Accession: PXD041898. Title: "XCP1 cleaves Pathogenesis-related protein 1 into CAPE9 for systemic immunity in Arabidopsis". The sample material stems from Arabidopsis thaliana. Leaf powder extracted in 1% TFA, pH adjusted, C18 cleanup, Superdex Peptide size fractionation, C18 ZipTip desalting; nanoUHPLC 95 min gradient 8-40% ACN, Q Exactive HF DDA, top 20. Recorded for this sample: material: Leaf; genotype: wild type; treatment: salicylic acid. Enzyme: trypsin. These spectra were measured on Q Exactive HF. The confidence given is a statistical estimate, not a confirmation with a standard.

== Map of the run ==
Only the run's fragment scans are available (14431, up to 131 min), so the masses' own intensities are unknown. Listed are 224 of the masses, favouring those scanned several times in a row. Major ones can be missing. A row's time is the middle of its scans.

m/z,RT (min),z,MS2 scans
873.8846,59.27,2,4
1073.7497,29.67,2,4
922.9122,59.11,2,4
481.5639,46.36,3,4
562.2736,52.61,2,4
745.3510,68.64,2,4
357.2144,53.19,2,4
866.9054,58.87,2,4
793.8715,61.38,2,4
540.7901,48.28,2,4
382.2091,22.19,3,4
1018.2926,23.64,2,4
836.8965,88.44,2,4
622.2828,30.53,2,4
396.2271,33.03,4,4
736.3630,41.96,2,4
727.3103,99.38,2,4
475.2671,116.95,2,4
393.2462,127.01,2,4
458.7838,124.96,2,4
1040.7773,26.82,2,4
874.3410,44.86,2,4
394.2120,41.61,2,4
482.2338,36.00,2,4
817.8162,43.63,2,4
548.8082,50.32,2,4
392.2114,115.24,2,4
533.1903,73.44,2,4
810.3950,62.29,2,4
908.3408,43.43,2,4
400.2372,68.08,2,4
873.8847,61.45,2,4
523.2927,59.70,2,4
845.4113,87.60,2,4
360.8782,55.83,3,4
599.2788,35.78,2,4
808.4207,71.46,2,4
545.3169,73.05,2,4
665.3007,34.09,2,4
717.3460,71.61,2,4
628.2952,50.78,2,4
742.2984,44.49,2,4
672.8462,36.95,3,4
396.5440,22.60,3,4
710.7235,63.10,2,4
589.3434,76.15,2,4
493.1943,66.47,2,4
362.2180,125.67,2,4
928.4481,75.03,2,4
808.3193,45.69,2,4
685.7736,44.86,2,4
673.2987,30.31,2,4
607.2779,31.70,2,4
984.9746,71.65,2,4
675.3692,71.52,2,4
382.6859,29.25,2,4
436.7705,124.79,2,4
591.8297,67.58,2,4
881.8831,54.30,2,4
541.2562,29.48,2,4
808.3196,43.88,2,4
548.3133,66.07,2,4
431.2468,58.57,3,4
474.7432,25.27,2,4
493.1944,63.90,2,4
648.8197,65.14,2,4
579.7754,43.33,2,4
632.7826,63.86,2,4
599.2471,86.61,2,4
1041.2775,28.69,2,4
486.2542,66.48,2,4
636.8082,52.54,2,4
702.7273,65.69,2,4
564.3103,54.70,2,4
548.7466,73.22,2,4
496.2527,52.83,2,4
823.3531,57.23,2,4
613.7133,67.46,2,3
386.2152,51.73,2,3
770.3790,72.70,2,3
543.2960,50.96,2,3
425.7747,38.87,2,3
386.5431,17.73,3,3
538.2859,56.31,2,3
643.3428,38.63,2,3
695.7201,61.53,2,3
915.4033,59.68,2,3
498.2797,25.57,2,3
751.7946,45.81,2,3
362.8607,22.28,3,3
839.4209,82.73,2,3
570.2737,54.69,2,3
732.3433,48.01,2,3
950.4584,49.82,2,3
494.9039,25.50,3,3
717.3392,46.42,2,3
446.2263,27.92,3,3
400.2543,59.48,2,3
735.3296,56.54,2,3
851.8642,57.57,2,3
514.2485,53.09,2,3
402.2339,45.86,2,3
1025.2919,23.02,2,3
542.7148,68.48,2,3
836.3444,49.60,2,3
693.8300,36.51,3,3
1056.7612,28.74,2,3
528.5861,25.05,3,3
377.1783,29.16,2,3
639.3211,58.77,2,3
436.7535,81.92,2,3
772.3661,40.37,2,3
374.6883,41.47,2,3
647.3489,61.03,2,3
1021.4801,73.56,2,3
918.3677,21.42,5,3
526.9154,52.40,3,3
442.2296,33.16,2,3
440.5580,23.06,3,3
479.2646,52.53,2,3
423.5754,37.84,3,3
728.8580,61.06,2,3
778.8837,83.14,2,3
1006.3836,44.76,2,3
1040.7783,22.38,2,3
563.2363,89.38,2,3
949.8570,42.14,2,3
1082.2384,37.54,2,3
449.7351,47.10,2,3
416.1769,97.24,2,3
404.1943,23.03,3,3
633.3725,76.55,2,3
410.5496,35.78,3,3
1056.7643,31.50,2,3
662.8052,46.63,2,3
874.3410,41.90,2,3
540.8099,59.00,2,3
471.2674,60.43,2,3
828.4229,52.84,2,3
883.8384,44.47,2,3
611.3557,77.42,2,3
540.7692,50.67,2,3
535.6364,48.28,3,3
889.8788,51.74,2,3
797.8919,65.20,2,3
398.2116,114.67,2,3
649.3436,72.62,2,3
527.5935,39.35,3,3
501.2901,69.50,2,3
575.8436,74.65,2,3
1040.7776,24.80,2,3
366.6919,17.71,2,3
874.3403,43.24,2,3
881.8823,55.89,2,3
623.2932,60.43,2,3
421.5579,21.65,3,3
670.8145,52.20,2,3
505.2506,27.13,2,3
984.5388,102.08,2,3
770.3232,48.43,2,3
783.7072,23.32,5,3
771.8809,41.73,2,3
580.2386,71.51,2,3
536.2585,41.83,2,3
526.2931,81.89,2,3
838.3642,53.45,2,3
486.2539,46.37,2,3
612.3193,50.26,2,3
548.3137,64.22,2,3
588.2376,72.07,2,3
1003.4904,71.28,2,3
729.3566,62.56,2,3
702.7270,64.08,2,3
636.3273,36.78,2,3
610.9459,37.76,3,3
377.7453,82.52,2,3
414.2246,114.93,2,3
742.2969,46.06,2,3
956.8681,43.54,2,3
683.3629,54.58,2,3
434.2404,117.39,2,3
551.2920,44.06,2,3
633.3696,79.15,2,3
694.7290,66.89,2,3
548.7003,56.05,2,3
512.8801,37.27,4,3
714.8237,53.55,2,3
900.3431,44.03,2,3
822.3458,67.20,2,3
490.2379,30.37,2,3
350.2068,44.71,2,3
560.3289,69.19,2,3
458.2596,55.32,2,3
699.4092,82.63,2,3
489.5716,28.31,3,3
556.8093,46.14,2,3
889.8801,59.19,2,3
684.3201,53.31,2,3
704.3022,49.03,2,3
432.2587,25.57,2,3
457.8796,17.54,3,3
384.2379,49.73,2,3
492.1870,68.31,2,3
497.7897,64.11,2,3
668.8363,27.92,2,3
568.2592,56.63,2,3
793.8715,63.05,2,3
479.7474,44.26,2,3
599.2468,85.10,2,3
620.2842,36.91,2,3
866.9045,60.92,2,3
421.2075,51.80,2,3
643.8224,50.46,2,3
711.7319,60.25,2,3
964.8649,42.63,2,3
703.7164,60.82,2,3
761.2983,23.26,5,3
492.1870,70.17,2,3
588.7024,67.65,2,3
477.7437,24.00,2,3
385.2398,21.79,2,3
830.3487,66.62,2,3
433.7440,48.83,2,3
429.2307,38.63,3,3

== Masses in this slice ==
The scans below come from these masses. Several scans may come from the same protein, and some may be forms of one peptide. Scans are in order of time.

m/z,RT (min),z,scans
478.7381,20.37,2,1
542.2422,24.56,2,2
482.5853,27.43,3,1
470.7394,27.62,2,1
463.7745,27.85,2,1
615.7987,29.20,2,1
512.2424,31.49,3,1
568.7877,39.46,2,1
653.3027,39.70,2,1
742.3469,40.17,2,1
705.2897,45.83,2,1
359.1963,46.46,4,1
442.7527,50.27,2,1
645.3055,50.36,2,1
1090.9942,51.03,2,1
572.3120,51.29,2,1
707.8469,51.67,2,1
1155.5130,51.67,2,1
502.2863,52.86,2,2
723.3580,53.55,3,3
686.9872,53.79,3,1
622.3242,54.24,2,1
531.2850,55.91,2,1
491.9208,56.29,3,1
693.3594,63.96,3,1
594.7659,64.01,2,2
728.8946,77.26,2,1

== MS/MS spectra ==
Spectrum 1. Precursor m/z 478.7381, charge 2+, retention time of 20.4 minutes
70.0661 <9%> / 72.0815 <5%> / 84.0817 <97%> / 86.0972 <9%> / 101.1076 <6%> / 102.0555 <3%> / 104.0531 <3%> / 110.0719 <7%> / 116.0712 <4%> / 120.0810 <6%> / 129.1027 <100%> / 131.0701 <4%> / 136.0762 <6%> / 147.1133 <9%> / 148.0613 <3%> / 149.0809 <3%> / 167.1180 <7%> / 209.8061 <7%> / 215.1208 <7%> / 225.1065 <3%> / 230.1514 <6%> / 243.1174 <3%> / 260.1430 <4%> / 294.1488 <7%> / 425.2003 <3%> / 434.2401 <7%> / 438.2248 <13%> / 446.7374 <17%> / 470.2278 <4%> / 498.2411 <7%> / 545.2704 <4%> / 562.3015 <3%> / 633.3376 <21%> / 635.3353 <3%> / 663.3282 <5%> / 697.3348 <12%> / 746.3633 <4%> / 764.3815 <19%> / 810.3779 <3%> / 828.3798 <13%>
Annotated peaks:
m/z 147.1133: y1 +K
m/z 294.1488: y2 +M[+15.9949]
m/z 498.2411: y4 +GF
m/z 697.3348: y6 +AQ
m/z 828.3798: y7 +M
m/z 260.1430: b2 +KM
m/z 663.3282: b6
m/z 810.3779: b7 +M[+15.9949]
m/z 129.1027: y1-18
m/z 230.1514: y2-64
m/z 434.2401: y4-64
m/z 562.3015: y5-64
m/z 633.3376: y6-64
m/z 764.3815: y7-64
m/z 243.1174: b2-17
m/z 746.3633: b7-64
m/z 101.1076: a1
m/z 635.3353: a6
m/z 446.7374: precursor-64(2+)
m/z 470.2278: precursor-17(2+)
m/z 84.0817: immonium K-17
m/z 104.0531: immonium M
m/z 120.0810: immonium F
Best match: KMAQGFM[+15.9949]K
Confidence: 0.99

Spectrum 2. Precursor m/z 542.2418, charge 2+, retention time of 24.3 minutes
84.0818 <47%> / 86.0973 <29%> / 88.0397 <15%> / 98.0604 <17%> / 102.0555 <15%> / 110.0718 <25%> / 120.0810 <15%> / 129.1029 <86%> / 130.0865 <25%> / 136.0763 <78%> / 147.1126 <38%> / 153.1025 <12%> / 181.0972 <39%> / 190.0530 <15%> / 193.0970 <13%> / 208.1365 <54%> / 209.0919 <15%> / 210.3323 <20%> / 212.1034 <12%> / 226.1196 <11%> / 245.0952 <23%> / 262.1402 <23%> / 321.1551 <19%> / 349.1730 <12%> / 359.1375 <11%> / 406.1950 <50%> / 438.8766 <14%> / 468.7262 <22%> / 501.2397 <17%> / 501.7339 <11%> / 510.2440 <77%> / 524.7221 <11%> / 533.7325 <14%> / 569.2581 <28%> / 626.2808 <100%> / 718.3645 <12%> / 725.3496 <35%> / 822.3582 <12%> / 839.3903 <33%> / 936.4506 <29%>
Annotated peaks:
m/z 147.1126: y1 +K
m/z 262.1402: y2 +D
m/z 349.1730: y3 +S
m/z 406.1950: y4 +G
m/z 569.2581: y5 +Y
m/z 626.2808: y6 +G
m/z 725.3496: y7 +V
m/z 839.3903: y8 +N
m/z 936.4506: y9 +P
m/z 468.7262: y9(2+)
m/z 245.0952: b2 +M[+15.9949]P
m/z 359.1375: b3 +N
m/z 129.1029: y1-18
m/z 130.0865: y1-17
m/z 181.0972: b2-64
m/z 510.2440: precursor-64(2+)
m/z 533.7325: precursor-17(2+)
m/z 212.1034: internal PN
m/z 84.0818: immonium K-17
m/z 88.0397: immonium D
m/z 136.0763: immonium Y
Best match: M[+15.9949]PNVGYGSDK
Confidence: 0.99

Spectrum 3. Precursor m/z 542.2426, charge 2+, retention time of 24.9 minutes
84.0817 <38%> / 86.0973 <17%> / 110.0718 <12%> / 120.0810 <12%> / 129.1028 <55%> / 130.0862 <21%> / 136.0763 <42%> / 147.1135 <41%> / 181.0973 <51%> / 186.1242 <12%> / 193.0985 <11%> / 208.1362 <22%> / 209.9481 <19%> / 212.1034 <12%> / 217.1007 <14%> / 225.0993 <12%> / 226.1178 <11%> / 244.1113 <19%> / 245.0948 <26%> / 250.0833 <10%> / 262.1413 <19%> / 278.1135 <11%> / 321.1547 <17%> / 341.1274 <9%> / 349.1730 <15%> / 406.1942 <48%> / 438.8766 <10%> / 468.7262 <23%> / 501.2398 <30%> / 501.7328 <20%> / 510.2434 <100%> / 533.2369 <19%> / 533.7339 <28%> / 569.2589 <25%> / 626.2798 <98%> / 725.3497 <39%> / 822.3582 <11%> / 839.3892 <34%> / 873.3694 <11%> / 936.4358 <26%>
The same precursor as scan 2. Recurring here: scan 2's y2, y3, y4, y5, y6, y7, y8 and y9(2+).
Annotated peaks:
m/z 147.1135: y1 +K
m/z 262.1413: y2 +D
m/z 349.1730: y3 +S
m/z 406.1942: y4 +G
m/z 569.2589: y5 +Y
m/z 626.2798: y6 +G
m/z 725.3497: y7 +V
m/z 839.3892: y8 +N
m/z 468.7262: y9(2+) +P
m/z 245.0948: b2 +M[+15.9949]P
m/z 129.1028: y1-18
m/z 130.0862: y1-17
m/z 181.0973: b2-64
m/z 341.1274: b3-18
m/z 217.1007: a2
m/z 510.2434: precursor-64(2+)
m/z 533.2369: precursor-18(2+)
m/z 533.7339: precursor-17(2+)
m/z 212.1034: internal PN
m/z 278.1135: internal GYG
m/z 84.0817: immonium K-17
m/z 136.0763: immonium Y
Best match: M[+15.9949]PNVGYGSDK
Confidence: 0.99

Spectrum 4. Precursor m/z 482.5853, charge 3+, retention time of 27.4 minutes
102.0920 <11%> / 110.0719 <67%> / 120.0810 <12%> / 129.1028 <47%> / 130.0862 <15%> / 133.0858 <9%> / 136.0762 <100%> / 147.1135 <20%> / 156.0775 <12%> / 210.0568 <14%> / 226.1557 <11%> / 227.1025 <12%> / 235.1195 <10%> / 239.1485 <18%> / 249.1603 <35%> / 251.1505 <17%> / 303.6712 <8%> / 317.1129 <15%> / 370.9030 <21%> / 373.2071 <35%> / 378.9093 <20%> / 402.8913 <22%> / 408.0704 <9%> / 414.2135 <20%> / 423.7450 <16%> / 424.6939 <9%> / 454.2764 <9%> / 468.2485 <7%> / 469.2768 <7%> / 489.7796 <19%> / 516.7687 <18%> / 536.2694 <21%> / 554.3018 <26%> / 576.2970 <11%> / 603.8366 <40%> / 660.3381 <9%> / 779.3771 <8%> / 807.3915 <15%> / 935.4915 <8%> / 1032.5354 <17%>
Annotated peaks:
m/z 147.1135: y1 +K
m/z 373.2071: y3 +PE
m/z 536.2694: y4 +Y
m/z 807.3915: y7 +DGV
m/z 935.4915: y8 +K
m/z 468.2485: y8(2+)
m/z 1032.5354: y9 +P
m/z 516.7687: y9(2+)
m/z 414.2135: b3 +YLH
m/z 129.1028: y1-18
m/z 130.0862: y1-17
m/z 576.2970: y10-18(2+)
m/z 249.1603: a2
m/z 226.1557: internal PK
m/z 227.1025: internal PE
m/z 235.1195: internal HP
m/z 251.1505: internal LH
m/z 660.3381: internal PKDGVY
m/z 110.0719: immonium H
m/z 136.0762: immonium Y
Best match: YLHPKDGVYPEK
Confidence: 0.99

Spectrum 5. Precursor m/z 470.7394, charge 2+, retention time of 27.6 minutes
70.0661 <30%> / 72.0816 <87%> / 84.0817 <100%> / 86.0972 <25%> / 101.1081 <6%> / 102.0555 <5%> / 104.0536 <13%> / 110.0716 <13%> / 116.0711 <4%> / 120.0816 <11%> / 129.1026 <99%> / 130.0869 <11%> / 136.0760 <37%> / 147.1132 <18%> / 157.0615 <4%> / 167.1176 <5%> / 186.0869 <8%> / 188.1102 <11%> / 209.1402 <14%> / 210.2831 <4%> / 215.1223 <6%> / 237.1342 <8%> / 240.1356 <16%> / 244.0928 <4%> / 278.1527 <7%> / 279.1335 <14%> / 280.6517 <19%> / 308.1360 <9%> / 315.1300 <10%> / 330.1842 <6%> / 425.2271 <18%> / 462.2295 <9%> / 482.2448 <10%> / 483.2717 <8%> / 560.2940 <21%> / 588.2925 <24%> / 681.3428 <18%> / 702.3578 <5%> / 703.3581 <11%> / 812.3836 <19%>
Relative to scan 1, this peptide measures about 16.00 Da lighter. Shared peaks include that scan's y1. Moved by the same mass: that scan's y2 to 278.1527, y4 to 482.2448, y6 to 681.3428, y7 to 812.3836.
Annotated peaks:
m/z 147.1132: y1 +K
m/z 278.1527: y2 +M
m/z 425.2271: y3 +F
m/z 482.2448: y4 +G
m/z 681.3428: y6 +AQ
m/z 812.3836: y7 +M
m/z 129.1026: y1-18
m/z 130.0869: y1-17
m/z 101.1081: a1
m/z 462.2295: precursor-17(2+)
m/z 84.0817: immonium K-17
m/z 104.0536: immonium M
m/z 120.0816: immonium F
Best match: KMAQGFMK
Confidence: 0.99

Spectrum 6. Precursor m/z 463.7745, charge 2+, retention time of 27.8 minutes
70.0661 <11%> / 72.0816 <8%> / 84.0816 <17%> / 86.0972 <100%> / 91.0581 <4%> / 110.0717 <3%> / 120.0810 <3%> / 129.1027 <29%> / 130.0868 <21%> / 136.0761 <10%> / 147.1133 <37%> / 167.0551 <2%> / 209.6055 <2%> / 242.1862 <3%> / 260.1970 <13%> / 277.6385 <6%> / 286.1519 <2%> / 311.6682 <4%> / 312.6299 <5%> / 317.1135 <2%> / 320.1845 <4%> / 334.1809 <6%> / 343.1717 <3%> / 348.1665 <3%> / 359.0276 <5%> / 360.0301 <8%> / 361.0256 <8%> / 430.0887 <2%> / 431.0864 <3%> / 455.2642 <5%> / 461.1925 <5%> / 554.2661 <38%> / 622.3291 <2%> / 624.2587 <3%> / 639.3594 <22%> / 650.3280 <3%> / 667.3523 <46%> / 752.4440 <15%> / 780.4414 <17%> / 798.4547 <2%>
Annotated peaks:
m/z 147.1133: y1 +K
m/z 260.1970: y2 +L
m/z 286.1519: b2 +RE
m/z 343.1717: b3 +G
m/z 554.2661: b5 +PN
m/z 277.6385: b5(2+)
m/z 667.3523: b6 +L
m/z 334.1809: b6(2+)
m/z 780.4414: b7 +L
m/z 129.1027: y1-18
m/z 130.0868: y1-17
m/z 242.1862: y2-18
m/z 752.4440: y7-18
m/z 650.3280: b6-17
m/z 639.3594: a6
m/z 455.2642: precursor-17(2+)
m/z 70.0661: immonium P
m/z 84.0816: immonium K-17
m/z 86.0972: immonium L/I
Best match: REGPNLLK
Confidence: 0.98

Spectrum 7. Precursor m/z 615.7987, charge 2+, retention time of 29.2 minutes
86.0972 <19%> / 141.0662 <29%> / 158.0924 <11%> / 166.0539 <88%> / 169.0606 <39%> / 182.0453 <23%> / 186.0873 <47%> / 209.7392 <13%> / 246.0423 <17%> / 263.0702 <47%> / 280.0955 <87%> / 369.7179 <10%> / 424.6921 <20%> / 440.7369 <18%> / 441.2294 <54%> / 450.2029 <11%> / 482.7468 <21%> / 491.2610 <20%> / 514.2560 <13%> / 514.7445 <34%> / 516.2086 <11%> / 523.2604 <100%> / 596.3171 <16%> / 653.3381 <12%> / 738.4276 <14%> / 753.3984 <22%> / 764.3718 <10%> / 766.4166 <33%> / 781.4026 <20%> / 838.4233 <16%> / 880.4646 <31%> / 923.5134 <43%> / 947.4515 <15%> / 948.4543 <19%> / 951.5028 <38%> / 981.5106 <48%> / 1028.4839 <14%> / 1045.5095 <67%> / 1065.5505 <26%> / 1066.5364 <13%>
Annotated peaks:
m/z 166.0539: y1 +M[+15.9949]
m/z 280.0955: y2 +N
m/z 450.2029: y4 +GL
m/z 948.4543: y9
m/z 1045.5095: y10 +P
m/z 523.2604: y10(2+)
m/z 186.0873: b2 +AN
m/z 781.4026: b8
m/z 838.4233: b9 +G
m/z 951.5028: b10 +L
m/z 1065.5505: b11 +N
m/z 263.0702: y2-17
m/z 981.5106: y10-64
m/z 1028.4839: y10-17
m/z 491.2610: y10-64(2+)
m/z 514.2560: y10-18(2+)
m/z 514.7445: y10-17(2+)
m/z 169.0606: b2-17
m/z 764.3718: b8-17
m/z 158.0924: a2
m/z 753.3984: a8
m/z 923.5134: a10
m/z 596.3171: internal PGREGV
m/z 86.0972: immonium L/I
Best match: ANPGREGVGLNM[+15.9949]
Confidence: 0.99

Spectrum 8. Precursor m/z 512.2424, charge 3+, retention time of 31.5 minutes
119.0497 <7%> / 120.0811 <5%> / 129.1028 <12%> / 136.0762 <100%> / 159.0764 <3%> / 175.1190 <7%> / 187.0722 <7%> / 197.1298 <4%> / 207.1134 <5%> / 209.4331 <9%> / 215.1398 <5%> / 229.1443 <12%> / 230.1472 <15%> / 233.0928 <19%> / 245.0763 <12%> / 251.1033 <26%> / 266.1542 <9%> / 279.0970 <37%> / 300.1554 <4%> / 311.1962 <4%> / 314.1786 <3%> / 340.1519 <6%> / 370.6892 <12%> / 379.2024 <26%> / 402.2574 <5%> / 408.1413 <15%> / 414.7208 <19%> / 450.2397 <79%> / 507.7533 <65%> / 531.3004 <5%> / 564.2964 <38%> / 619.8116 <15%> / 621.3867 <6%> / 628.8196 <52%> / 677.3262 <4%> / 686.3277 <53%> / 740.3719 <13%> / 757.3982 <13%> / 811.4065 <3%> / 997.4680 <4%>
Annotated peaks:
m/z 175.1190: y1 +R
m/z 402.2574: y3 +RA
m/z 531.3004: y4 +E
m/z 266.1542: y4(2+)
m/z 757.3982: y6 +PE
m/z 379.2024: y6(2+)
m/z 414.7208: y7(2+) +A
m/z 450.2397: y8(2+) +A
m/z 507.7533: y9(2+) +D
m/z 564.2964: y10(2+) +I
m/z 628.8196: y11(2+) +E
m/z 686.3277: y12(2+) +D
m/z 279.0970: b2 +YD
m/z 408.1413: b3 +E
m/z 740.3719: y6-17
m/z 370.6892: y6-17(2+)
m/z 811.4065: y7-17
m/z 997.4680: y9-17
m/z 619.8116: y11-18(2+)
m/z 677.3262: y12-18(2+)
m/z 251.1033: a2
m/z 159.0764: internal DA-28
m/z 187.0722: internal DA
m/z 245.0763: internal DE
m/z 300.1554: internal IDA
m/z 136.0762: immonium Y
Best match: YDEIDAAPEERAR
Confidence: 0.99

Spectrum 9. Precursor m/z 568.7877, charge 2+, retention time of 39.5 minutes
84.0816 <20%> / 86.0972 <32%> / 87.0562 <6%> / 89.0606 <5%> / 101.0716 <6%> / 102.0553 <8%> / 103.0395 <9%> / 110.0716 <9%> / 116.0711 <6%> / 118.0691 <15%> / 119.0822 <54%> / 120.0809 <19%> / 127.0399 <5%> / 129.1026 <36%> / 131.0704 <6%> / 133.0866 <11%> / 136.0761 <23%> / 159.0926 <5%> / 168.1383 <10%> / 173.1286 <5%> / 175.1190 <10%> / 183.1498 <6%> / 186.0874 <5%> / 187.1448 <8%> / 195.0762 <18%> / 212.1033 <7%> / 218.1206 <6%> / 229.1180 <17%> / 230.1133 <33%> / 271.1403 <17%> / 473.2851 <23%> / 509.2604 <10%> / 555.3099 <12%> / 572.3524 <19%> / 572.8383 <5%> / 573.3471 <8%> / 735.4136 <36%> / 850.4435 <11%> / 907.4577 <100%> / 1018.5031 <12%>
Annotated peaks:
m/z 175.1190: y1 +R
m/z 473.2851: y4 +NAL
m/z 572.3524: y5 +V
m/z 735.4136: y6 +Y
m/z 850.4435: y7 +D
m/z 907.4577: y8 +G
m/z 230.1133: b2 +TQ
m/z 1018.5031: y9-17
m/z 509.2604: y9-18(2+)
m/z 212.1033: b2-18
m/z 186.0874: internal QG
m/z 86.0972: immonium L/I
m/z 87.0562: immonium N
m/z 101.0716: immonium Q
m/z 136.0761: immonium Y
Best match: TQGDYVNALR
Confidence: 0.99

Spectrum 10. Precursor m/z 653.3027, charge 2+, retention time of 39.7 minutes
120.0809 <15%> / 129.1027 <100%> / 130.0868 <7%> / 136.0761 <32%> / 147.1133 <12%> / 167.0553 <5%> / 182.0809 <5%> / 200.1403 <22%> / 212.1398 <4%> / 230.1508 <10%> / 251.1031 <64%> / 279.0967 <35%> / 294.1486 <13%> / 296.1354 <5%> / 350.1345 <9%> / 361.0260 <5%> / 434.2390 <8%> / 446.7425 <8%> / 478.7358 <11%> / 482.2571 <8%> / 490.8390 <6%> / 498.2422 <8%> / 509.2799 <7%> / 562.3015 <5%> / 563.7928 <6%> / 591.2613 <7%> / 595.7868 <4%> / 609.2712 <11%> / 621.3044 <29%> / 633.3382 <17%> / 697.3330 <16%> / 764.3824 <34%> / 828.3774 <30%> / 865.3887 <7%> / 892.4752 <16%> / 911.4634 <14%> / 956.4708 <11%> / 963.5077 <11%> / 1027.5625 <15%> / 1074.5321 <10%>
Against scan 1, the neutral mass is about 349.13 Da heavier. Recurring here: scan 1's y1, y2, y4, y6 and y7. Shifted by that mass: that scan's b2 to 609.2712 (b5 here).
Annotated peaks:
m/z 147.1133: y1 +K
m/z 294.1486: y2 +M[+15.9949]
m/z 498.2422: y4 +GF
m/z 697.3330: y6 +AQ
m/z 828.3774: y7 +M
m/z 956.4708: y8 +K
m/z 478.7358: y8(2+)
m/z 595.7868: y10(2+) +YA
m/z 279.0967: b2 +DY
m/z 350.1345: b3 +A
m/z 609.2712: b5 +KM
m/z 865.3887: b8 +AQG
m/z 129.1027: y1-18
m/z 130.0868: y1-17
m/z 230.1508: y2-64
m/z 434.2390: y4-64
m/z 562.3015: y5-64
m/z 633.3382: y6-64
m/z 764.3824: y7-64
m/z 892.4752: y8-64
m/z 446.7425: y8-64(2+)
m/z 963.5077: y9-64
m/z 563.7928: y10-64(2+)
m/z 591.2613: b5-18
m/z 296.1354: b5-18(2+)
m/z 251.1031: a2
m/z 621.3044: precursor-64(2+)
m/z 200.1403: internal AK
m/z 120.0809: immonium F
m/z 136.0761: immonium Y
Best match: DYAKMAQGFM[+15.9949]K
Confidence: 0.99

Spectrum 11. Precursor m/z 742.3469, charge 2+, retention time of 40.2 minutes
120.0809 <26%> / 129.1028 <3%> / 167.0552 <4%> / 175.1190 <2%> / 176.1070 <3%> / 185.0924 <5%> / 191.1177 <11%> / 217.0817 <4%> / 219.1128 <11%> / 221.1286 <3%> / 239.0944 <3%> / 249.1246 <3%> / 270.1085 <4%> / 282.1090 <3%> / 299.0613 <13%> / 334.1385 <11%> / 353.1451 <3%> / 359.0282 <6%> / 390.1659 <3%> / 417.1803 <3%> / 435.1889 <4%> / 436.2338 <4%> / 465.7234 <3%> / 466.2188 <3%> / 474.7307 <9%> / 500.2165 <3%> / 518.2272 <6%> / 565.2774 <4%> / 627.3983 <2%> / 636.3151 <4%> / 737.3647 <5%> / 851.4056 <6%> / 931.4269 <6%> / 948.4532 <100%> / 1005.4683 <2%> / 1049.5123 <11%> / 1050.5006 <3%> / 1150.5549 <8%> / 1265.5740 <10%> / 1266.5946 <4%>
Annotated peaks:
m/z 175.1190: y1 +R
m/z 436.2338: y3 +NF
m/z 565.2774: y4 +E
m/z 636.3151: y5 +A
m/z 737.3647: y6 +T
m/z 851.4056: y7 +N
m/z 948.4532: y8 +P
m/z 474.7307: y8(2+)
m/z 1049.5123: y9 +T
m/z 1150.5549: y10 +T
m/z 1265.5740: y11 +D
m/z 219.1128: b2 +FA
m/z 334.1385: b3 +D
m/z 435.1889: b4 +T
m/z 931.4269: y8-17
m/z 465.7234: y8-18(2+)
m/z 466.2188: y8-17(2+)
m/z 417.1803: b4-18
m/z 518.2272: b5-18
m/z 191.1177: a2
m/z 217.0817: internal DT
m/z 120.0809: immonium F
Best match: FADTTPNTAENFR
Confidence: 0.99

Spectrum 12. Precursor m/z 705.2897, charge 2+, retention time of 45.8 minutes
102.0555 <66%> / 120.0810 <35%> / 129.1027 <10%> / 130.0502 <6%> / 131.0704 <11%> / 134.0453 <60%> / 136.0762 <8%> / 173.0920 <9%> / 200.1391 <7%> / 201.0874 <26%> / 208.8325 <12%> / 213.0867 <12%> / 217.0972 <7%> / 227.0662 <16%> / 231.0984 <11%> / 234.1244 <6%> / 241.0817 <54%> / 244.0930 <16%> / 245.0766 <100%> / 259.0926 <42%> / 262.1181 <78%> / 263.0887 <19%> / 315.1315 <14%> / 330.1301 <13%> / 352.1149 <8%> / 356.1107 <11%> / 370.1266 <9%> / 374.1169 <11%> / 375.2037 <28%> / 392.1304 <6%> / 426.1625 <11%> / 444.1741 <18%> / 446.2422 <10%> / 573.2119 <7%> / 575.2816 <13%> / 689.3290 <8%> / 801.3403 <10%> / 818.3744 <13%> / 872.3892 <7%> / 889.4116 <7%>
Annotated peaks:
m/z 134.0453: y1 +D
m/z 263.0887: y2 +E
m/z 392.1304: y3 +E
m/z 262.1181: b2 +FN
m/z 375.2037: b3 +I
m/z 446.2422: b4 +A
m/z 575.2816: b5 +E
m/z 689.3290: b6 +N
m/z 818.3744: b7 +E
m/z 889.4116: b8 +A
m/z 245.0766: y2-18
m/z 374.1169: y3-18
m/z 801.3403: b7-17
m/z 872.3892: b8-17
m/z 234.1244: a2
m/z 173.0920: internal AE-28
m/z 201.0874: internal AE
m/z 231.0984: internal EE-28
m/z 241.0817: internal EE-18
m/z 244.0930: internal EN
m/z 259.0926: internal EE
m/z 315.1315: internal AEN
m/z 330.1301: internal EAE
m/z 444.1741: internal AENE
m/z 102.0555: immonium E
m/z 120.0810: immonium F
Best match: FNIAENEAEEED
Confidence: 0.99

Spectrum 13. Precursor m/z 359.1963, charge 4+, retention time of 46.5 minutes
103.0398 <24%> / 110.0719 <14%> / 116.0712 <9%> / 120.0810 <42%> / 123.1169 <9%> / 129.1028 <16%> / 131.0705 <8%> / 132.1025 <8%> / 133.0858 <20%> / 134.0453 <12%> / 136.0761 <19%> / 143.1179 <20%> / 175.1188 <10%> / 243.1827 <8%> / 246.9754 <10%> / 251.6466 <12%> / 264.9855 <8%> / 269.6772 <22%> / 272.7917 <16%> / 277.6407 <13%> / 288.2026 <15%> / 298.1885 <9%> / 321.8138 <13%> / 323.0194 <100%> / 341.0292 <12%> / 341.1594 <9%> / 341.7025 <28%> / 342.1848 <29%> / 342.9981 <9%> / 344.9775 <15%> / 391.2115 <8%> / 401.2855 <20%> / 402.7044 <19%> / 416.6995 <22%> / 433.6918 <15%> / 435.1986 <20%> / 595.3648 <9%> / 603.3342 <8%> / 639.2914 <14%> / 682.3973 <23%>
Annotated peaks:
m/z 175.1188: y1 +R
m/z 288.2026: y2 +L
m/z 401.2855: y3 +I
m/z 269.6772: y4(2+) +H
m/z 595.3648: y5 +G
m/z 298.1885: y5(2+)
m/z 682.3973: y6 +S
m/z 341.7025: y6(2+)
m/z 435.1986: b3 +YRD
m/z 639.2914: b5 +FG
m/z 110.0719: immonium H
m/z 120.0810: immonium F
m/z 136.0761: immonium Y
Best match: YRDFGLSGHILR
Confidence: 0.99

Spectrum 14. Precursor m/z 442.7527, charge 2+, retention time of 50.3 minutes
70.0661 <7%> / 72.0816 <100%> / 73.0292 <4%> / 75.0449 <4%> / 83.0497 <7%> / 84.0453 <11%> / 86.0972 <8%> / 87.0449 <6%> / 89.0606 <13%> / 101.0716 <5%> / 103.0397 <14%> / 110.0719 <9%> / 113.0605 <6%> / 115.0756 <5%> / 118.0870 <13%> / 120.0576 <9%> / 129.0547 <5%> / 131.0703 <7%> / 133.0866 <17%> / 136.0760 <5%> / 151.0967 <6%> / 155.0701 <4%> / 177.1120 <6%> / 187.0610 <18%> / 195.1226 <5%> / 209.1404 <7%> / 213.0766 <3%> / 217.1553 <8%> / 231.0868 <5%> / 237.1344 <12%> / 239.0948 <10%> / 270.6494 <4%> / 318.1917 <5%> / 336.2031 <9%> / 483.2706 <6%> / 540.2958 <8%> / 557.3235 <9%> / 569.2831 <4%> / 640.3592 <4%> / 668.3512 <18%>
Annotated peaks:
m/z 118.0870: y1 +V
m/z 217.1553: y2 +V
m/z 237.1344: b2 +HV
m/z 336.2031: b3 +V
m/z 483.2706: b4 +F
m/z 540.2958: b5 +G
m/z 270.6494: b5(2+)
m/z 668.3512: b6 +Q
m/z 318.1917: b3-18
m/z 209.1404: a2
m/z 640.3592: a6
m/z 72.0816: immonium V
m/z 84.0453: immonium Q-17
m/z 101.0716: immonium Q
m/z 110.0719: immonium H
Best match: HVVFGQVV
Confidence: 0.99

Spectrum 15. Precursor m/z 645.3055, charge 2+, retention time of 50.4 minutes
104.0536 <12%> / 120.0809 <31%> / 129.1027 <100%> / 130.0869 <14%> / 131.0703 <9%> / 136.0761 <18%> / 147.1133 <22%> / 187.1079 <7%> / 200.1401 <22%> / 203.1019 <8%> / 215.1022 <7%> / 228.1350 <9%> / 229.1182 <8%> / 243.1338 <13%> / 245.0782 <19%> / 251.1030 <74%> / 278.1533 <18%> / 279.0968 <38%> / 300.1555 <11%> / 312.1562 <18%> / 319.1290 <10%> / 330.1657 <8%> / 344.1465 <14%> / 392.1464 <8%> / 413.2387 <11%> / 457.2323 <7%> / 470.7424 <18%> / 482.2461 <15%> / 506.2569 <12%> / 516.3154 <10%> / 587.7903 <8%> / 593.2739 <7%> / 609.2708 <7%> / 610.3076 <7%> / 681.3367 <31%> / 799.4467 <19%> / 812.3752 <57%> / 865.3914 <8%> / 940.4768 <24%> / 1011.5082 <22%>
Compared with scan 10, the neutral mass is about 15.99 Da lighter. Recurring here: scan 10's b2, b5, b8 and y1. Shifted by that mass: scan 10's y2 to 278.1533, y4 to 482.2461, y6 to 681.3367, y7 to 812.3752, y8 to 940.4768.
Annotated peaks:
m/z 147.1133: y1 +K
m/z 278.1533: y2 +M
m/z 482.2461: y4 +GF
m/z 610.3076: y5 +Q
m/z 681.3367: y6 +A
m/z 812.3752: y7 +M
m/z 940.4768: y8 +K
m/z 470.7424: y8(2+)
m/z 1011.5082: y9 +A
m/z 506.2569: y9(2+)
m/z 587.7903: y10(2+) +Y
m/z 279.0968: b2 +DY
m/z 609.2708: b5 +AKM
m/z 865.3914: b8 +AQG
m/z 129.1027: y1-18
m/z 130.0869: y1-17
m/z 593.2739: y5-17
m/z 251.1030: a2
m/z 200.1401: internal AK
m/z 104.0536: immonium M
m/z 120.0809: immonium F
m/z 136.0761: immonium Y
Best match: DYAKMAQGFMK
Confidence: 0.99

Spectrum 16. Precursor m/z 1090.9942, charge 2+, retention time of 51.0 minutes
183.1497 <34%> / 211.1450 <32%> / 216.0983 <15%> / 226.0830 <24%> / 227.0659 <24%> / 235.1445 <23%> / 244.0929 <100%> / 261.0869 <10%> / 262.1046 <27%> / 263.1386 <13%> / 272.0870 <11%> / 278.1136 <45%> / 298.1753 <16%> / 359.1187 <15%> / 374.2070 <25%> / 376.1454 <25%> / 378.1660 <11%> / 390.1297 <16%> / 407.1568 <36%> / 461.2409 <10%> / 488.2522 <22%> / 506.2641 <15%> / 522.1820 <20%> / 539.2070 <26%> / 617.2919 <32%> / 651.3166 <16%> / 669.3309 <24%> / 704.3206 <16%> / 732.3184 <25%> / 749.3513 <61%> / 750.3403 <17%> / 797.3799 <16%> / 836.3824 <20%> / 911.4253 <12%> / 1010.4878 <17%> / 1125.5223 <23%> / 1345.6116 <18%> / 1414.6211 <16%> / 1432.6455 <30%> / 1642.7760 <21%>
Annotated peaks:
m/z 262.1046: y2 +EN
m/z 376.1454: y3 +N
m/z 539.2070: y4 +Y
m/z 749.3513: y6 +PI
m/z 836.3824: y7 +S
m/z 263.1386: b2 +YV
m/z 378.1660: b3 +D
m/z 506.2641: b4 +K
m/z 669.3309: b5 +Y
m/z 797.3799: b7 +GA
m/z 911.4253: b8 +N
m/z 1010.4878: b9 +V
m/z 1125.5223: b10 +D
m/z 1345.6116: b12 +GY
m/z 1432.6455: b13 +S
m/z 1642.7760: b15 +PI
m/z 244.0929: y2-18
m/z 359.1187: y3-17
m/z 522.1820: y4-17
m/z 732.3184: y6-17
m/z 488.2522: b4-18
m/z 651.3166: b5-18
m/z 1414.6211: b13-18
m/z 235.1445: a2
m/z 183.1497: internal PI-28
m/z 211.1450: internal PI
m/z 278.1136: internal YN
m/z 298.1753: internal SPI
m/z 374.2070: internal PIY
m/z 407.1568: internal YNE
m/z 461.2409: internal YSPI
m/z 617.2919: internal PIYNE
Best match: YVDKYGANVDGYSPIYNEN
Confidence: 0.99

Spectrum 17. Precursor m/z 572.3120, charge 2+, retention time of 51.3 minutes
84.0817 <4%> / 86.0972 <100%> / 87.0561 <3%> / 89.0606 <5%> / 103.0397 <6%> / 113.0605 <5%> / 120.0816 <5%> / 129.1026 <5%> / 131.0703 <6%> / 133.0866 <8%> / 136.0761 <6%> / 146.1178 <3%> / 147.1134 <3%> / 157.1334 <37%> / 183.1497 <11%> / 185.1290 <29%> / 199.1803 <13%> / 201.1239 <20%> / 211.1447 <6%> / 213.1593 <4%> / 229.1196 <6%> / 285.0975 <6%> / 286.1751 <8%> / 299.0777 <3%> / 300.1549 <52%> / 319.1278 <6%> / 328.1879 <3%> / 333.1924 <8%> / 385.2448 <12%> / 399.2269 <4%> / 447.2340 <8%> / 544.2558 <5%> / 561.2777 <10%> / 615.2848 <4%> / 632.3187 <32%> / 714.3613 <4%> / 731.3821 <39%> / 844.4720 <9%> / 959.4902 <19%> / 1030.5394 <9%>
Annotated peaks:
m/z 147.1134: y1 +K
m/z 333.1924: y2 +W
m/z 447.2340: y3 +N
m/z 561.2777: y4 +N
m/z 632.3187: y5 +A
m/z 731.3821: y6 +V
m/z 844.4720: y7 +I
m/z 959.4902: y8 +D
m/z 1030.5394: y9 +A
m/z 185.1290: b2 +LA
m/z 300.1549: b3 +D
m/z 129.1026: y1-18
m/z 544.2558: y4-17
m/z 615.2848: y5-17
m/z 714.3613: y6-17
m/z 157.1334: a2
m/z 201.1239: internal DI-28
m/z 213.1593: internal IV
m/z 229.1196: internal DI
m/z 328.1879: internal DIV
m/z 399.2269: internal ADIV
m/z 84.0817: immonium K-17
m/z 86.0972: immonium L/I
m/z 87.0561: immonium N
Best match: LADIVANNWK
Confidence: 0.99

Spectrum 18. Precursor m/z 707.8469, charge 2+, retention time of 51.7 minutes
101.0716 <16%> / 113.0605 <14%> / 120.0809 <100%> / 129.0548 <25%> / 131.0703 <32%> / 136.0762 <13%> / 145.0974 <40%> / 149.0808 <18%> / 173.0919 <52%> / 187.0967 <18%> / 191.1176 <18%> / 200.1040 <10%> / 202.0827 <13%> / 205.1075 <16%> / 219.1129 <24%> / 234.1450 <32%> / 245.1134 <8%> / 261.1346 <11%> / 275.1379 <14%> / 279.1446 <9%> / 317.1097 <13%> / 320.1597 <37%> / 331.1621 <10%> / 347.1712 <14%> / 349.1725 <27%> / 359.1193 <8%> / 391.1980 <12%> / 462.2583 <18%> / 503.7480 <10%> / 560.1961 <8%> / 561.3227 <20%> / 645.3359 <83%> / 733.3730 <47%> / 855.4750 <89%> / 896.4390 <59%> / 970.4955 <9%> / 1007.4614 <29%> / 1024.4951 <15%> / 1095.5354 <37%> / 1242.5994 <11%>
Annotated peaks:
m/z 234.1450: y2 +SK
m/z 349.1725: y3 +D
m/z 462.2583: y4 +I
m/z 561.3227: y5 +V
m/z 733.3730: y7 +GD
m/z 896.4390: y8 +Y
m/z 1024.4951: y9 +Q
m/z 1095.5354: y10 +A
m/z 1242.5994: y11 +F
m/z 173.0919: b2 +TA
m/z 320.1597: b3 +F
m/z 391.1980: b4 +A
m/z 331.1621: y3-18
m/z 1007.4614: y9-17
m/z 503.7480: y9-18(2+)
m/z 145.0974: a2
m/z 191.1176: internal AF-28
m/z 200.1040: internal AQ
m/z 219.1129: internal AF
m/z 347.1712: internal FAQ
m/z 101.0716: immonium Q
m/z 120.0809: immonium F
m/z 136.0762: immonium Y
Best match: TAFAQYGDVIDSK
Confidence: 0.99

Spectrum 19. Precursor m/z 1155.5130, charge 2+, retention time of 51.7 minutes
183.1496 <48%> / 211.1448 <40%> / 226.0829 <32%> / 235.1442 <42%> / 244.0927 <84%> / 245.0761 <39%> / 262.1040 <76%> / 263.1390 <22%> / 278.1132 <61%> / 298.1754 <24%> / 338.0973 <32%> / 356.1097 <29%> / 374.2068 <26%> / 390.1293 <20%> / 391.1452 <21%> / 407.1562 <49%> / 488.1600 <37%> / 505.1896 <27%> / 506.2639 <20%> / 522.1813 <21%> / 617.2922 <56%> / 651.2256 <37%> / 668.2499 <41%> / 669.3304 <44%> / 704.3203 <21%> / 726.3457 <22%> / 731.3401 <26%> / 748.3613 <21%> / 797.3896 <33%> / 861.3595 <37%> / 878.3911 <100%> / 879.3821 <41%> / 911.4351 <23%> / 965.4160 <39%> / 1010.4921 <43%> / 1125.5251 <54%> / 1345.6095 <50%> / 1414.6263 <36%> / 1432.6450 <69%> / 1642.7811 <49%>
Against scan 16, this peptide measures about 129.04 Da heavier. Shared peaks include that scan's b5, b7, b8, b9, b10, b12, b13 and b15. Shifted by that mass: that scan's y2 to 391.1452 (y3 here), y3 to 505.1896 (y4 here), y4 to 668.2499 (y5 here), y6 to 878.3911 (y7 here), y7 to 965.4160 (y8 here).
Annotated peaks:
m/z 262.1040: y2 +NE
m/z 391.1452: y3 +E
m/z 505.1896: y4 +N
m/z 668.2499: y5 +Y
m/z 878.3911: y7 +PI
m/z 965.4160: y8 +S
m/z 263.1390: b2 +YV
m/z 506.2639: b4 +DK
m/z 669.3304: b5 +Y
m/z 726.3457: b6 +G
m/z 797.3896: b7 +A
m/z 911.4351: b8 +N
m/z 1010.4921: b9 +V
m/z 1125.5251: b10 +D
m/z 1345.6095: b12 +GY
m/z 1432.6450: b13 +S
m/z 1642.7811: b15 +PI
m/z 244.0927: y2-18
m/z 245.0761: y2-17
m/z 488.1600: y4-17
m/z 651.2256: y5-17
m/z 861.3595: y7-17
m/z 1414.6263: b13-18
m/z 235.1442: a2
m/z 183.1496: internal PI-28
m/z 211.1448: internal PI
m/z 278.1132: internal YN
m/z 298.1754: internal SPI
m/z 374.2068: internal PIY
m/z 407.1562: internal YNE
m/z 617.2922: internal PIYNE
m/z 731.3401: internal PIYNEN
Best match: YVDKYGANVDGYSPIYNENE
Confidence: 0.99

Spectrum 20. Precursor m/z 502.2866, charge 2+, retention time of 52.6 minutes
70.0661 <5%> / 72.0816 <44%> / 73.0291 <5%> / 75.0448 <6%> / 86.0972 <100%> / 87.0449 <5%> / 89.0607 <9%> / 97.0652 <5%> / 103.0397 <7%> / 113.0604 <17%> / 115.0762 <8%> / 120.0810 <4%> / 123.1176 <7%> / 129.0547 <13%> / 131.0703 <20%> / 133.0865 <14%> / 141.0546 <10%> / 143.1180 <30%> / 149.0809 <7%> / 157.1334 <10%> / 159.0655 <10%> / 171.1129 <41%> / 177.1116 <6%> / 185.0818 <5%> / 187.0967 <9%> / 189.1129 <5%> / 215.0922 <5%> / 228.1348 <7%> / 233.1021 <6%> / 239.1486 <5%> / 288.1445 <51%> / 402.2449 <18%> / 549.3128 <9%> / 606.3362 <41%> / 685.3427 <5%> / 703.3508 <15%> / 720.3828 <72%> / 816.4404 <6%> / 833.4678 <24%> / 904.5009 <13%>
Annotated peaks:
m/z 402.2449: y4
m/z 549.3128: y5 +F
m/z 606.3362: y6 +G
m/z 720.3828: y7 +N
m/z 833.4678: y8 +I
m/z 904.5009: y9 +A
m/z 171.1129: b2 +VA
m/z 703.3508: y7-17
m/z 816.4404: y8-17
m/z 143.1180: a2
m/z 228.1348: internal IN
m/z 72.0816: immonium V
m/z 86.0972: immonium L/I
m/z 120.0810: immonium F
Best match: VAINGFGRIG
Confidence: 0.99

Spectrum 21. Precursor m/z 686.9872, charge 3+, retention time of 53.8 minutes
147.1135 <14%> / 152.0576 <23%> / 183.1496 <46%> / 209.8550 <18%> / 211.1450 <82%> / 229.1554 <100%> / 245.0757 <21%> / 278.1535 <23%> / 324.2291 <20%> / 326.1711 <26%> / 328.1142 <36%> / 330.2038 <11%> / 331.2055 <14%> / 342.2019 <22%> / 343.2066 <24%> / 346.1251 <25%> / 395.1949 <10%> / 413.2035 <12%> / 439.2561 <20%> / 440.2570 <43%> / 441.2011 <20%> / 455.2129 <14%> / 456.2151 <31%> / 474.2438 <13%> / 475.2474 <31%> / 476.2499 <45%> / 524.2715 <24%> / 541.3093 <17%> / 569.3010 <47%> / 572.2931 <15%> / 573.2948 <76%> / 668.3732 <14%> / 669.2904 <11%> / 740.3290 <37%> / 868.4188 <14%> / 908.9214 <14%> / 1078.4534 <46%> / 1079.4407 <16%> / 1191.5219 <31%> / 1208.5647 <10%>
Annotated peaks:
m/z 147.1135: y1 +K
m/z 278.1535: y2 +M
m/z 669.2904: y5 +FDE
m/z 740.3290: y6 +A
m/z 868.4188: y7 +K
m/z 908.9214: y15(2+)
m/z 1078.4534: b9
m/z 1191.5219: b10 +L
Best match: [+42.0106]-AENYDRASELKAFDEMK
Confidence: 0.90

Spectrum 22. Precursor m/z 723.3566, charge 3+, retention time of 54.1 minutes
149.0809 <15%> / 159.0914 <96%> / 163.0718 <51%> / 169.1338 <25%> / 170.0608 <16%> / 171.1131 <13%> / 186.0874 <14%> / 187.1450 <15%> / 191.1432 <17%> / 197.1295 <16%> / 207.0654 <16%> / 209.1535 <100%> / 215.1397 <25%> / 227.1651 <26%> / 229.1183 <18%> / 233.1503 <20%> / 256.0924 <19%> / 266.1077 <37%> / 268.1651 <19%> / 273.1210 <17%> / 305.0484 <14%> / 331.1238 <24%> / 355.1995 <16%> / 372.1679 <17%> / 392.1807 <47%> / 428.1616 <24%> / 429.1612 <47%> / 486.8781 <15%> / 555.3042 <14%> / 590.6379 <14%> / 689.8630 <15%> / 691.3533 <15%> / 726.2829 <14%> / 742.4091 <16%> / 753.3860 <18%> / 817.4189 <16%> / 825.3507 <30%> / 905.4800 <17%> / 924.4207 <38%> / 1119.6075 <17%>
Annotated peaks: none
Best match: no confident match

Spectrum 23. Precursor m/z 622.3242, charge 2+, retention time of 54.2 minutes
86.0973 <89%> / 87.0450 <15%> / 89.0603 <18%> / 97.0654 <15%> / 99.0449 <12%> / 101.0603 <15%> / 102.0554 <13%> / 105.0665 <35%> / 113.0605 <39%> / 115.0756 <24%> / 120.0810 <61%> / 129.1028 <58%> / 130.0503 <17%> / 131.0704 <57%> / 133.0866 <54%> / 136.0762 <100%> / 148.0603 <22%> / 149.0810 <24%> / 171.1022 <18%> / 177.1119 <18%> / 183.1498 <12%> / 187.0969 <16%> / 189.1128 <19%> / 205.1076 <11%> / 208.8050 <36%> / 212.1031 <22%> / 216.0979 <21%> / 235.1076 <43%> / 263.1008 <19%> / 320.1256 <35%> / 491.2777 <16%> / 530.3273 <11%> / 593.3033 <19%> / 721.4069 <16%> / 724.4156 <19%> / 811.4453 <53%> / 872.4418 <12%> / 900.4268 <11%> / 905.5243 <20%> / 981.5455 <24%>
Annotated peaks:
m/z 148.0603: y1 +E
m/z 530.3273: y4 +ILR
m/z 724.4156: y6 +GH
m/z 811.4453: y7 +S
m/z 981.5455: y9 +GL
m/z 491.2777: y9(2+)
m/z 263.1008: b2 +DF
m/z 320.1256: b3 +G
m/z 130.0503: y1-18
m/z 235.1076: a2
m/z 86.0973: immonium L/I
m/z 102.0554: immonium E
m/z 120.0810: immonium F
Best match: DFGLSGHILRE
Confidence: 0.99

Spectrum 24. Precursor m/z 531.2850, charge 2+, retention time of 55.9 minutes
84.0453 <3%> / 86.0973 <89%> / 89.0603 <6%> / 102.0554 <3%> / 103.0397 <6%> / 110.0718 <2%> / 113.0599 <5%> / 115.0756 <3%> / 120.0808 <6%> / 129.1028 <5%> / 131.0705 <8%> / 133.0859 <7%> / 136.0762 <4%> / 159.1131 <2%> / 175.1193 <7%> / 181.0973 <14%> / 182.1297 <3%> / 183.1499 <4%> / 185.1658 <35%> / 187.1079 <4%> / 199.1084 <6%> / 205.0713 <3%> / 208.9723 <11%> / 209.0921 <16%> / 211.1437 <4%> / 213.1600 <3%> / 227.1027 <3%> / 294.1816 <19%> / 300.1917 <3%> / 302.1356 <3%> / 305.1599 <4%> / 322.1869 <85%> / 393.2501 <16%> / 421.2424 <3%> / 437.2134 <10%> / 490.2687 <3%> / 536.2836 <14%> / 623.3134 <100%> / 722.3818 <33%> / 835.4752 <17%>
Annotated peaks:
m/z 175.1193: y1 +R
m/z 322.1869: y2 +F
m/z 437.2134: y3 +D
m/z 536.2836: y4 +V
m/z 623.3134: y5 +S
m/z 722.3818: y6 +V
m/z 835.4752: y7 +L
m/z 227.1027: b2 +EP
m/z 305.1599: y2-17
m/z 209.0921: b2-18
m/z 421.2424: b4-18
m/z 102.0554: a1
m/z 199.1084: a2
m/z 159.1131: internal VS-28
m/z 183.1499: internal PL-28
m/z 185.1658: internal LV-28
m/z 187.1079: internal VS
m/z 211.1437: internal PL
m/z 213.1600: internal LV
m/z 300.1917: internal LVS
m/z 302.1356: internal SVD
m/z 84.0453: immonium E-18
m/z 86.0973: immonium L/I
m/z 120.0808: immonium F
Best match: EPLVSVDFR
Confidence: 0.99

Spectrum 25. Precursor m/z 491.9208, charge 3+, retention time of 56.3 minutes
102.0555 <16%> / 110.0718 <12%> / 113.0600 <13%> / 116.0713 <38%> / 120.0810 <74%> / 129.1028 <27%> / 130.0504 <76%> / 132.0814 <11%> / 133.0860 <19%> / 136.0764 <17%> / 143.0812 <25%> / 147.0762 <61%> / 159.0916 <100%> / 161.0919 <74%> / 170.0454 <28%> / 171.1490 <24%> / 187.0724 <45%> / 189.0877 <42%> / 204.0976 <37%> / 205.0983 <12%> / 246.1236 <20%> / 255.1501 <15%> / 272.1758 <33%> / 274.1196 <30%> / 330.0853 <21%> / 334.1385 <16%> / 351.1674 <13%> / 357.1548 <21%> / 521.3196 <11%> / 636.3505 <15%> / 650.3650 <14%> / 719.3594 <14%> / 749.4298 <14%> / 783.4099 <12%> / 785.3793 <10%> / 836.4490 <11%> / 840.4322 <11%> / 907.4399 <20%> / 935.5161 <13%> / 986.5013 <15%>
Annotated peaks:
m/z 147.0762: y1 +Q
m/z 204.0976: y2 +G
m/z 351.1674: y3 +F
m/z 986.5013: y9
m/z 189.0877: b2 +TS
m/z 130.0504: y1-17
m/z 187.0724: y2-17
m/z 334.1385: y3-17
m/z 357.1548: b3-18
m/z 907.4399: b8-18
m/z 161.0919: a2
m/z 205.0983: internal FG
m/z 246.1236: internal SW-28
m/z 274.1196: internal SW
m/z 110.0718: immonium H
m/z 120.0810: immonium F
m/z 159.0916: immonium W
Best match: TSWLDGKHVVFGQ
Confidence: 0.90

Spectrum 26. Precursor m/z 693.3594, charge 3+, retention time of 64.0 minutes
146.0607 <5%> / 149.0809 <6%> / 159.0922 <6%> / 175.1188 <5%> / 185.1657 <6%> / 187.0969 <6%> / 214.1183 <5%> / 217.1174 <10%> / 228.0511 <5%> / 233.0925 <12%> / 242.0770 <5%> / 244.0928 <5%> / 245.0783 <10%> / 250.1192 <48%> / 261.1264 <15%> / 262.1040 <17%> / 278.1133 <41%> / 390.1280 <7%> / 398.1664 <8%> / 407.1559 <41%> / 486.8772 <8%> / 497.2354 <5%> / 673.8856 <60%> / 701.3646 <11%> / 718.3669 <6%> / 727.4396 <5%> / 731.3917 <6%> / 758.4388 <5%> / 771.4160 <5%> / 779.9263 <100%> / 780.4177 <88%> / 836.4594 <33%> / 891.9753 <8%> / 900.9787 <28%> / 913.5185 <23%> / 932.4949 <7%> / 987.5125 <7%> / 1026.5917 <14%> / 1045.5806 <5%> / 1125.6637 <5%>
Annotated peaks:
m/z 175.1188: y1 +R
m/z 673.8856: y12(2+)
m/z 731.3917: y13(2+) +D
m/z 779.9263: y14(2+) +P
m/z 836.4594: y15(2+) +L
m/z 900.9787: y16(2+) +E
m/z 278.1133: b2 +NY
m/z 407.1559: b3 +E
m/z 718.3669: y6-17
m/z 932.4949: y8-17
m/z 1045.5806: y9-17
m/z 771.4160: y14-17(2+)
m/z 891.9753: y16-18(2+)
m/z 390.1280: b3-17
m/z 250.1192: a2
m/z 398.1664: internal PDGQ
m/z 497.2354: internal PDGQV
Best match: NYELPDGQVITIGAERFR
Confidence: 0.90

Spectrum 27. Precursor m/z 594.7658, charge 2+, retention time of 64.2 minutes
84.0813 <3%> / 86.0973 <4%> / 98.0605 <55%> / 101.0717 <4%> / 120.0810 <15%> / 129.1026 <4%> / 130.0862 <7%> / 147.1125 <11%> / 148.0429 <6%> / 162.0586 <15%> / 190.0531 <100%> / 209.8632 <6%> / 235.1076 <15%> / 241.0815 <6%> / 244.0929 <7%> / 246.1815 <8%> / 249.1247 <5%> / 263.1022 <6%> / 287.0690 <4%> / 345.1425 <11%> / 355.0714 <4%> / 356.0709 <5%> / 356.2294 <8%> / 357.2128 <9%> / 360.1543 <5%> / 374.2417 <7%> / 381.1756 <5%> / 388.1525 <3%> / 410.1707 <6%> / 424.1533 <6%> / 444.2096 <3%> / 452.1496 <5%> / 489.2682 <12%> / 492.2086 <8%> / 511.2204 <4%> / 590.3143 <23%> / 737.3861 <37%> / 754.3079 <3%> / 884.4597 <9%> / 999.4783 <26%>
Annotated peaks:
m/z 147.1125: y1 +K
m/z 246.1815: y2 +V
m/z 374.2417: y3 +Q
m/z 489.2682: y4 +D
m/z 590.3143: y5 +T
m/z 737.3861: y6 +F
m/z 884.4597: y7 +F
m/z 999.4783: y8 +D
m/z 190.0531: b1 +[+42.0106]-M[+15.9949]
m/z 452.1496: b3 +DF
m/z 129.1026: y1-18
m/z 130.0862: y1-17
m/z 356.2294: y3-18
m/z 357.2128: y3-17
m/z 241.0815: b2-64
m/z 287.0690: b2-18
m/z 388.1525: b3-64
m/z 162.0586: a1
m/z 424.1533: a3
m/z 235.1076: internal DF-28
m/z 244.0929: internal DQ
m/z 249.1247: internal FT
m/z 263.1022: internal DF
m/z 345.1425: internal TDQ
m/z 410.1707: internal DFF
m/z 444.2096: internal TDQV
m/z 492.2086: internal FTDQ
m/z 511.2204: internal DFFT
m/z 84.0813: immonium K-17
m/z 101.0717: immonium Q
m/z 120.0810: immonium F
Best match: [+42.0106]-M[+15.9949]DFFTDQVK
Confidence: 0.99

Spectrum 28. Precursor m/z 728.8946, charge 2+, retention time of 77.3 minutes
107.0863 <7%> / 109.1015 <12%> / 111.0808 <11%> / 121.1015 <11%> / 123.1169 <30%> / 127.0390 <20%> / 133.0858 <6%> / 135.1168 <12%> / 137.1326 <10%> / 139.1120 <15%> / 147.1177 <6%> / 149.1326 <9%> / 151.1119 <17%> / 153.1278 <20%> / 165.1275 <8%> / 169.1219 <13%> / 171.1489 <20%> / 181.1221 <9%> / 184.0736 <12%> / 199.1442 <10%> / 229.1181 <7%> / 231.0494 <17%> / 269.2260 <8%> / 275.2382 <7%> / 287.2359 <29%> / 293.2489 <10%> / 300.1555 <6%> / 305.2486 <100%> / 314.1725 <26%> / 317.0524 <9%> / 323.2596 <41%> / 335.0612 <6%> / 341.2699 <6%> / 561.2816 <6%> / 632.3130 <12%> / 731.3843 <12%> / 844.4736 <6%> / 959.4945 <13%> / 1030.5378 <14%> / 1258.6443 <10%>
Relative to scan 17, the neutral mass is about 313.17 Da heavier. The peaks in common include that scan's y4, y5, y6, y7, y8 and y9.
Annotated peaks:
m/z 561.2816: y4
m/z 632.3130: y5 +A
m/z 731.3843: y6 +V
m/z 844.4736: y7 +I
m/z 959.4945: y8 +D
m/z 1030.5378: y9 +A
m/z 1258.6443: y11 +DL
m/z 199.1442: b2 +VV
m/z 314.1725: b3 +D
m/z 171.1489: a2
m/z 300.1555: internal DLA
Best match: VVDLADIVANNWK
Confidence: 0.99

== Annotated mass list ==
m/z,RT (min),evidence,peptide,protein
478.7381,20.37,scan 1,KMAQGFM[+15.9949]K,NRP1
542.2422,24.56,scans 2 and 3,M[+15.9949]PNVGYGSDK,RPL32B (or a close relative)
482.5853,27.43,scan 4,YLHPKDGVYPEK,psaD1 (or a close relative)
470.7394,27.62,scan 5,KMAQGFMK,NRP1
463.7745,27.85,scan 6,REGPNLLK,psaD1 (or a close relative)
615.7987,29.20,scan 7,ANPGREGVGLNM[+15.9949],psaD1 (or a close relative)
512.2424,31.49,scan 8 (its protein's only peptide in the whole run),YDEIDAAPEERAR,TUFA (rests on one peptide)
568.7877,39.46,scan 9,TQGDYVNALR,ATNPC1-2
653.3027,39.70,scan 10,DYAKMAQGFM[+15.9949]K,NRP1
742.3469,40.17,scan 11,FADTTPNTAENFR,CYP18-4
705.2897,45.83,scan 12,FNIAENEAEEED,RPL22C
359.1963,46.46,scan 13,YRDFGLSGHILR,rps14
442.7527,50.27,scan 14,HVVFGQVV,CYP18-4 (or a close relative)
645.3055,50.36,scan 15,DYAKMAQGFMK,NRP1
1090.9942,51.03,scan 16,YVDKYGANVDGYSPIYNEN,PSBR
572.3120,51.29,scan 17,LADIVANNWK,GAPA1 (or a close relative)
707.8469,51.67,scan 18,TAFAQYGDVIDSK,RBG7
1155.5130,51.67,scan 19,YVDKYGANVDGYSPIYNENE,PSBR
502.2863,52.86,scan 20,VAINGFGRIG,GAPA1 (or a close relative)
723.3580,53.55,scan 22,unknown,-
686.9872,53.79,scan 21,[+42.0106]-AENYDRASELKAFDEMK,GSL-OH
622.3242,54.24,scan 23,DFGLSGHILRE,rps14
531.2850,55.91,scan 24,EPLVSVDFR,GAPA1 (or a close relative)
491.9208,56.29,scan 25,TSWLDGKHVVFGQ,CYP18-4 (or a close relative)
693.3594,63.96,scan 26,NYELPDGQVITIGAERFR,ACT7 (or a close relative)
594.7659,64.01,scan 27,[+42.0106]-M[+15.9949]DFFTDQVK,NRP1
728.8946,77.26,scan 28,VVDLADIVANNWK,GAPA1 (or a close relative)

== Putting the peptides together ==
- Scans 1, 5, 10, 15 and 27: 3 peptides of Nodulin-related protein 1 (NRP1, Q9ZQ80). These scans cover residues 1-9 and 177-187 of its 187 residues.
- Scans 4, 6 and 7: 3 peptides of Photosystem I reaction center subunit II-1, chloroplastic (psaD1, Q9S7H1). These scans cover residues 121-128 and 163-186 of its 208 residues. Each could also come from a close relative.
- Scans 11, 14 and 25: 3 peptides of Peptidyl-prolyl cis-trans isomerase CYP18-4 (CYP18-4, Q42406). These scans cover residues 25-37 and 126-140 of its 172 residues. 2 of the peptides could also come from a close relative.
- Scans 13 and 23: 2 peptides of Small ribosomal subunit protein uS14c (rps14, P56804). These scans cover residues 73-85 of its 100 residues.
- Scans 16 and 19: 2 peptides of Photosystem II 10 kDa polypeptide, chloroplastic (PSBR, P27202). These scans cover residues 80-99 of its 140 residues.
- Scans 17, 20, 24 and 28: 4 peptides of Glyceraldehyde-3-phosphate dehydrogenase GAPA1, chloroplastic (GAPA1, P25856). These scans cover residues 64-73, 339-347 and 384-396 of its 396 residues. Each could also come from a close relative.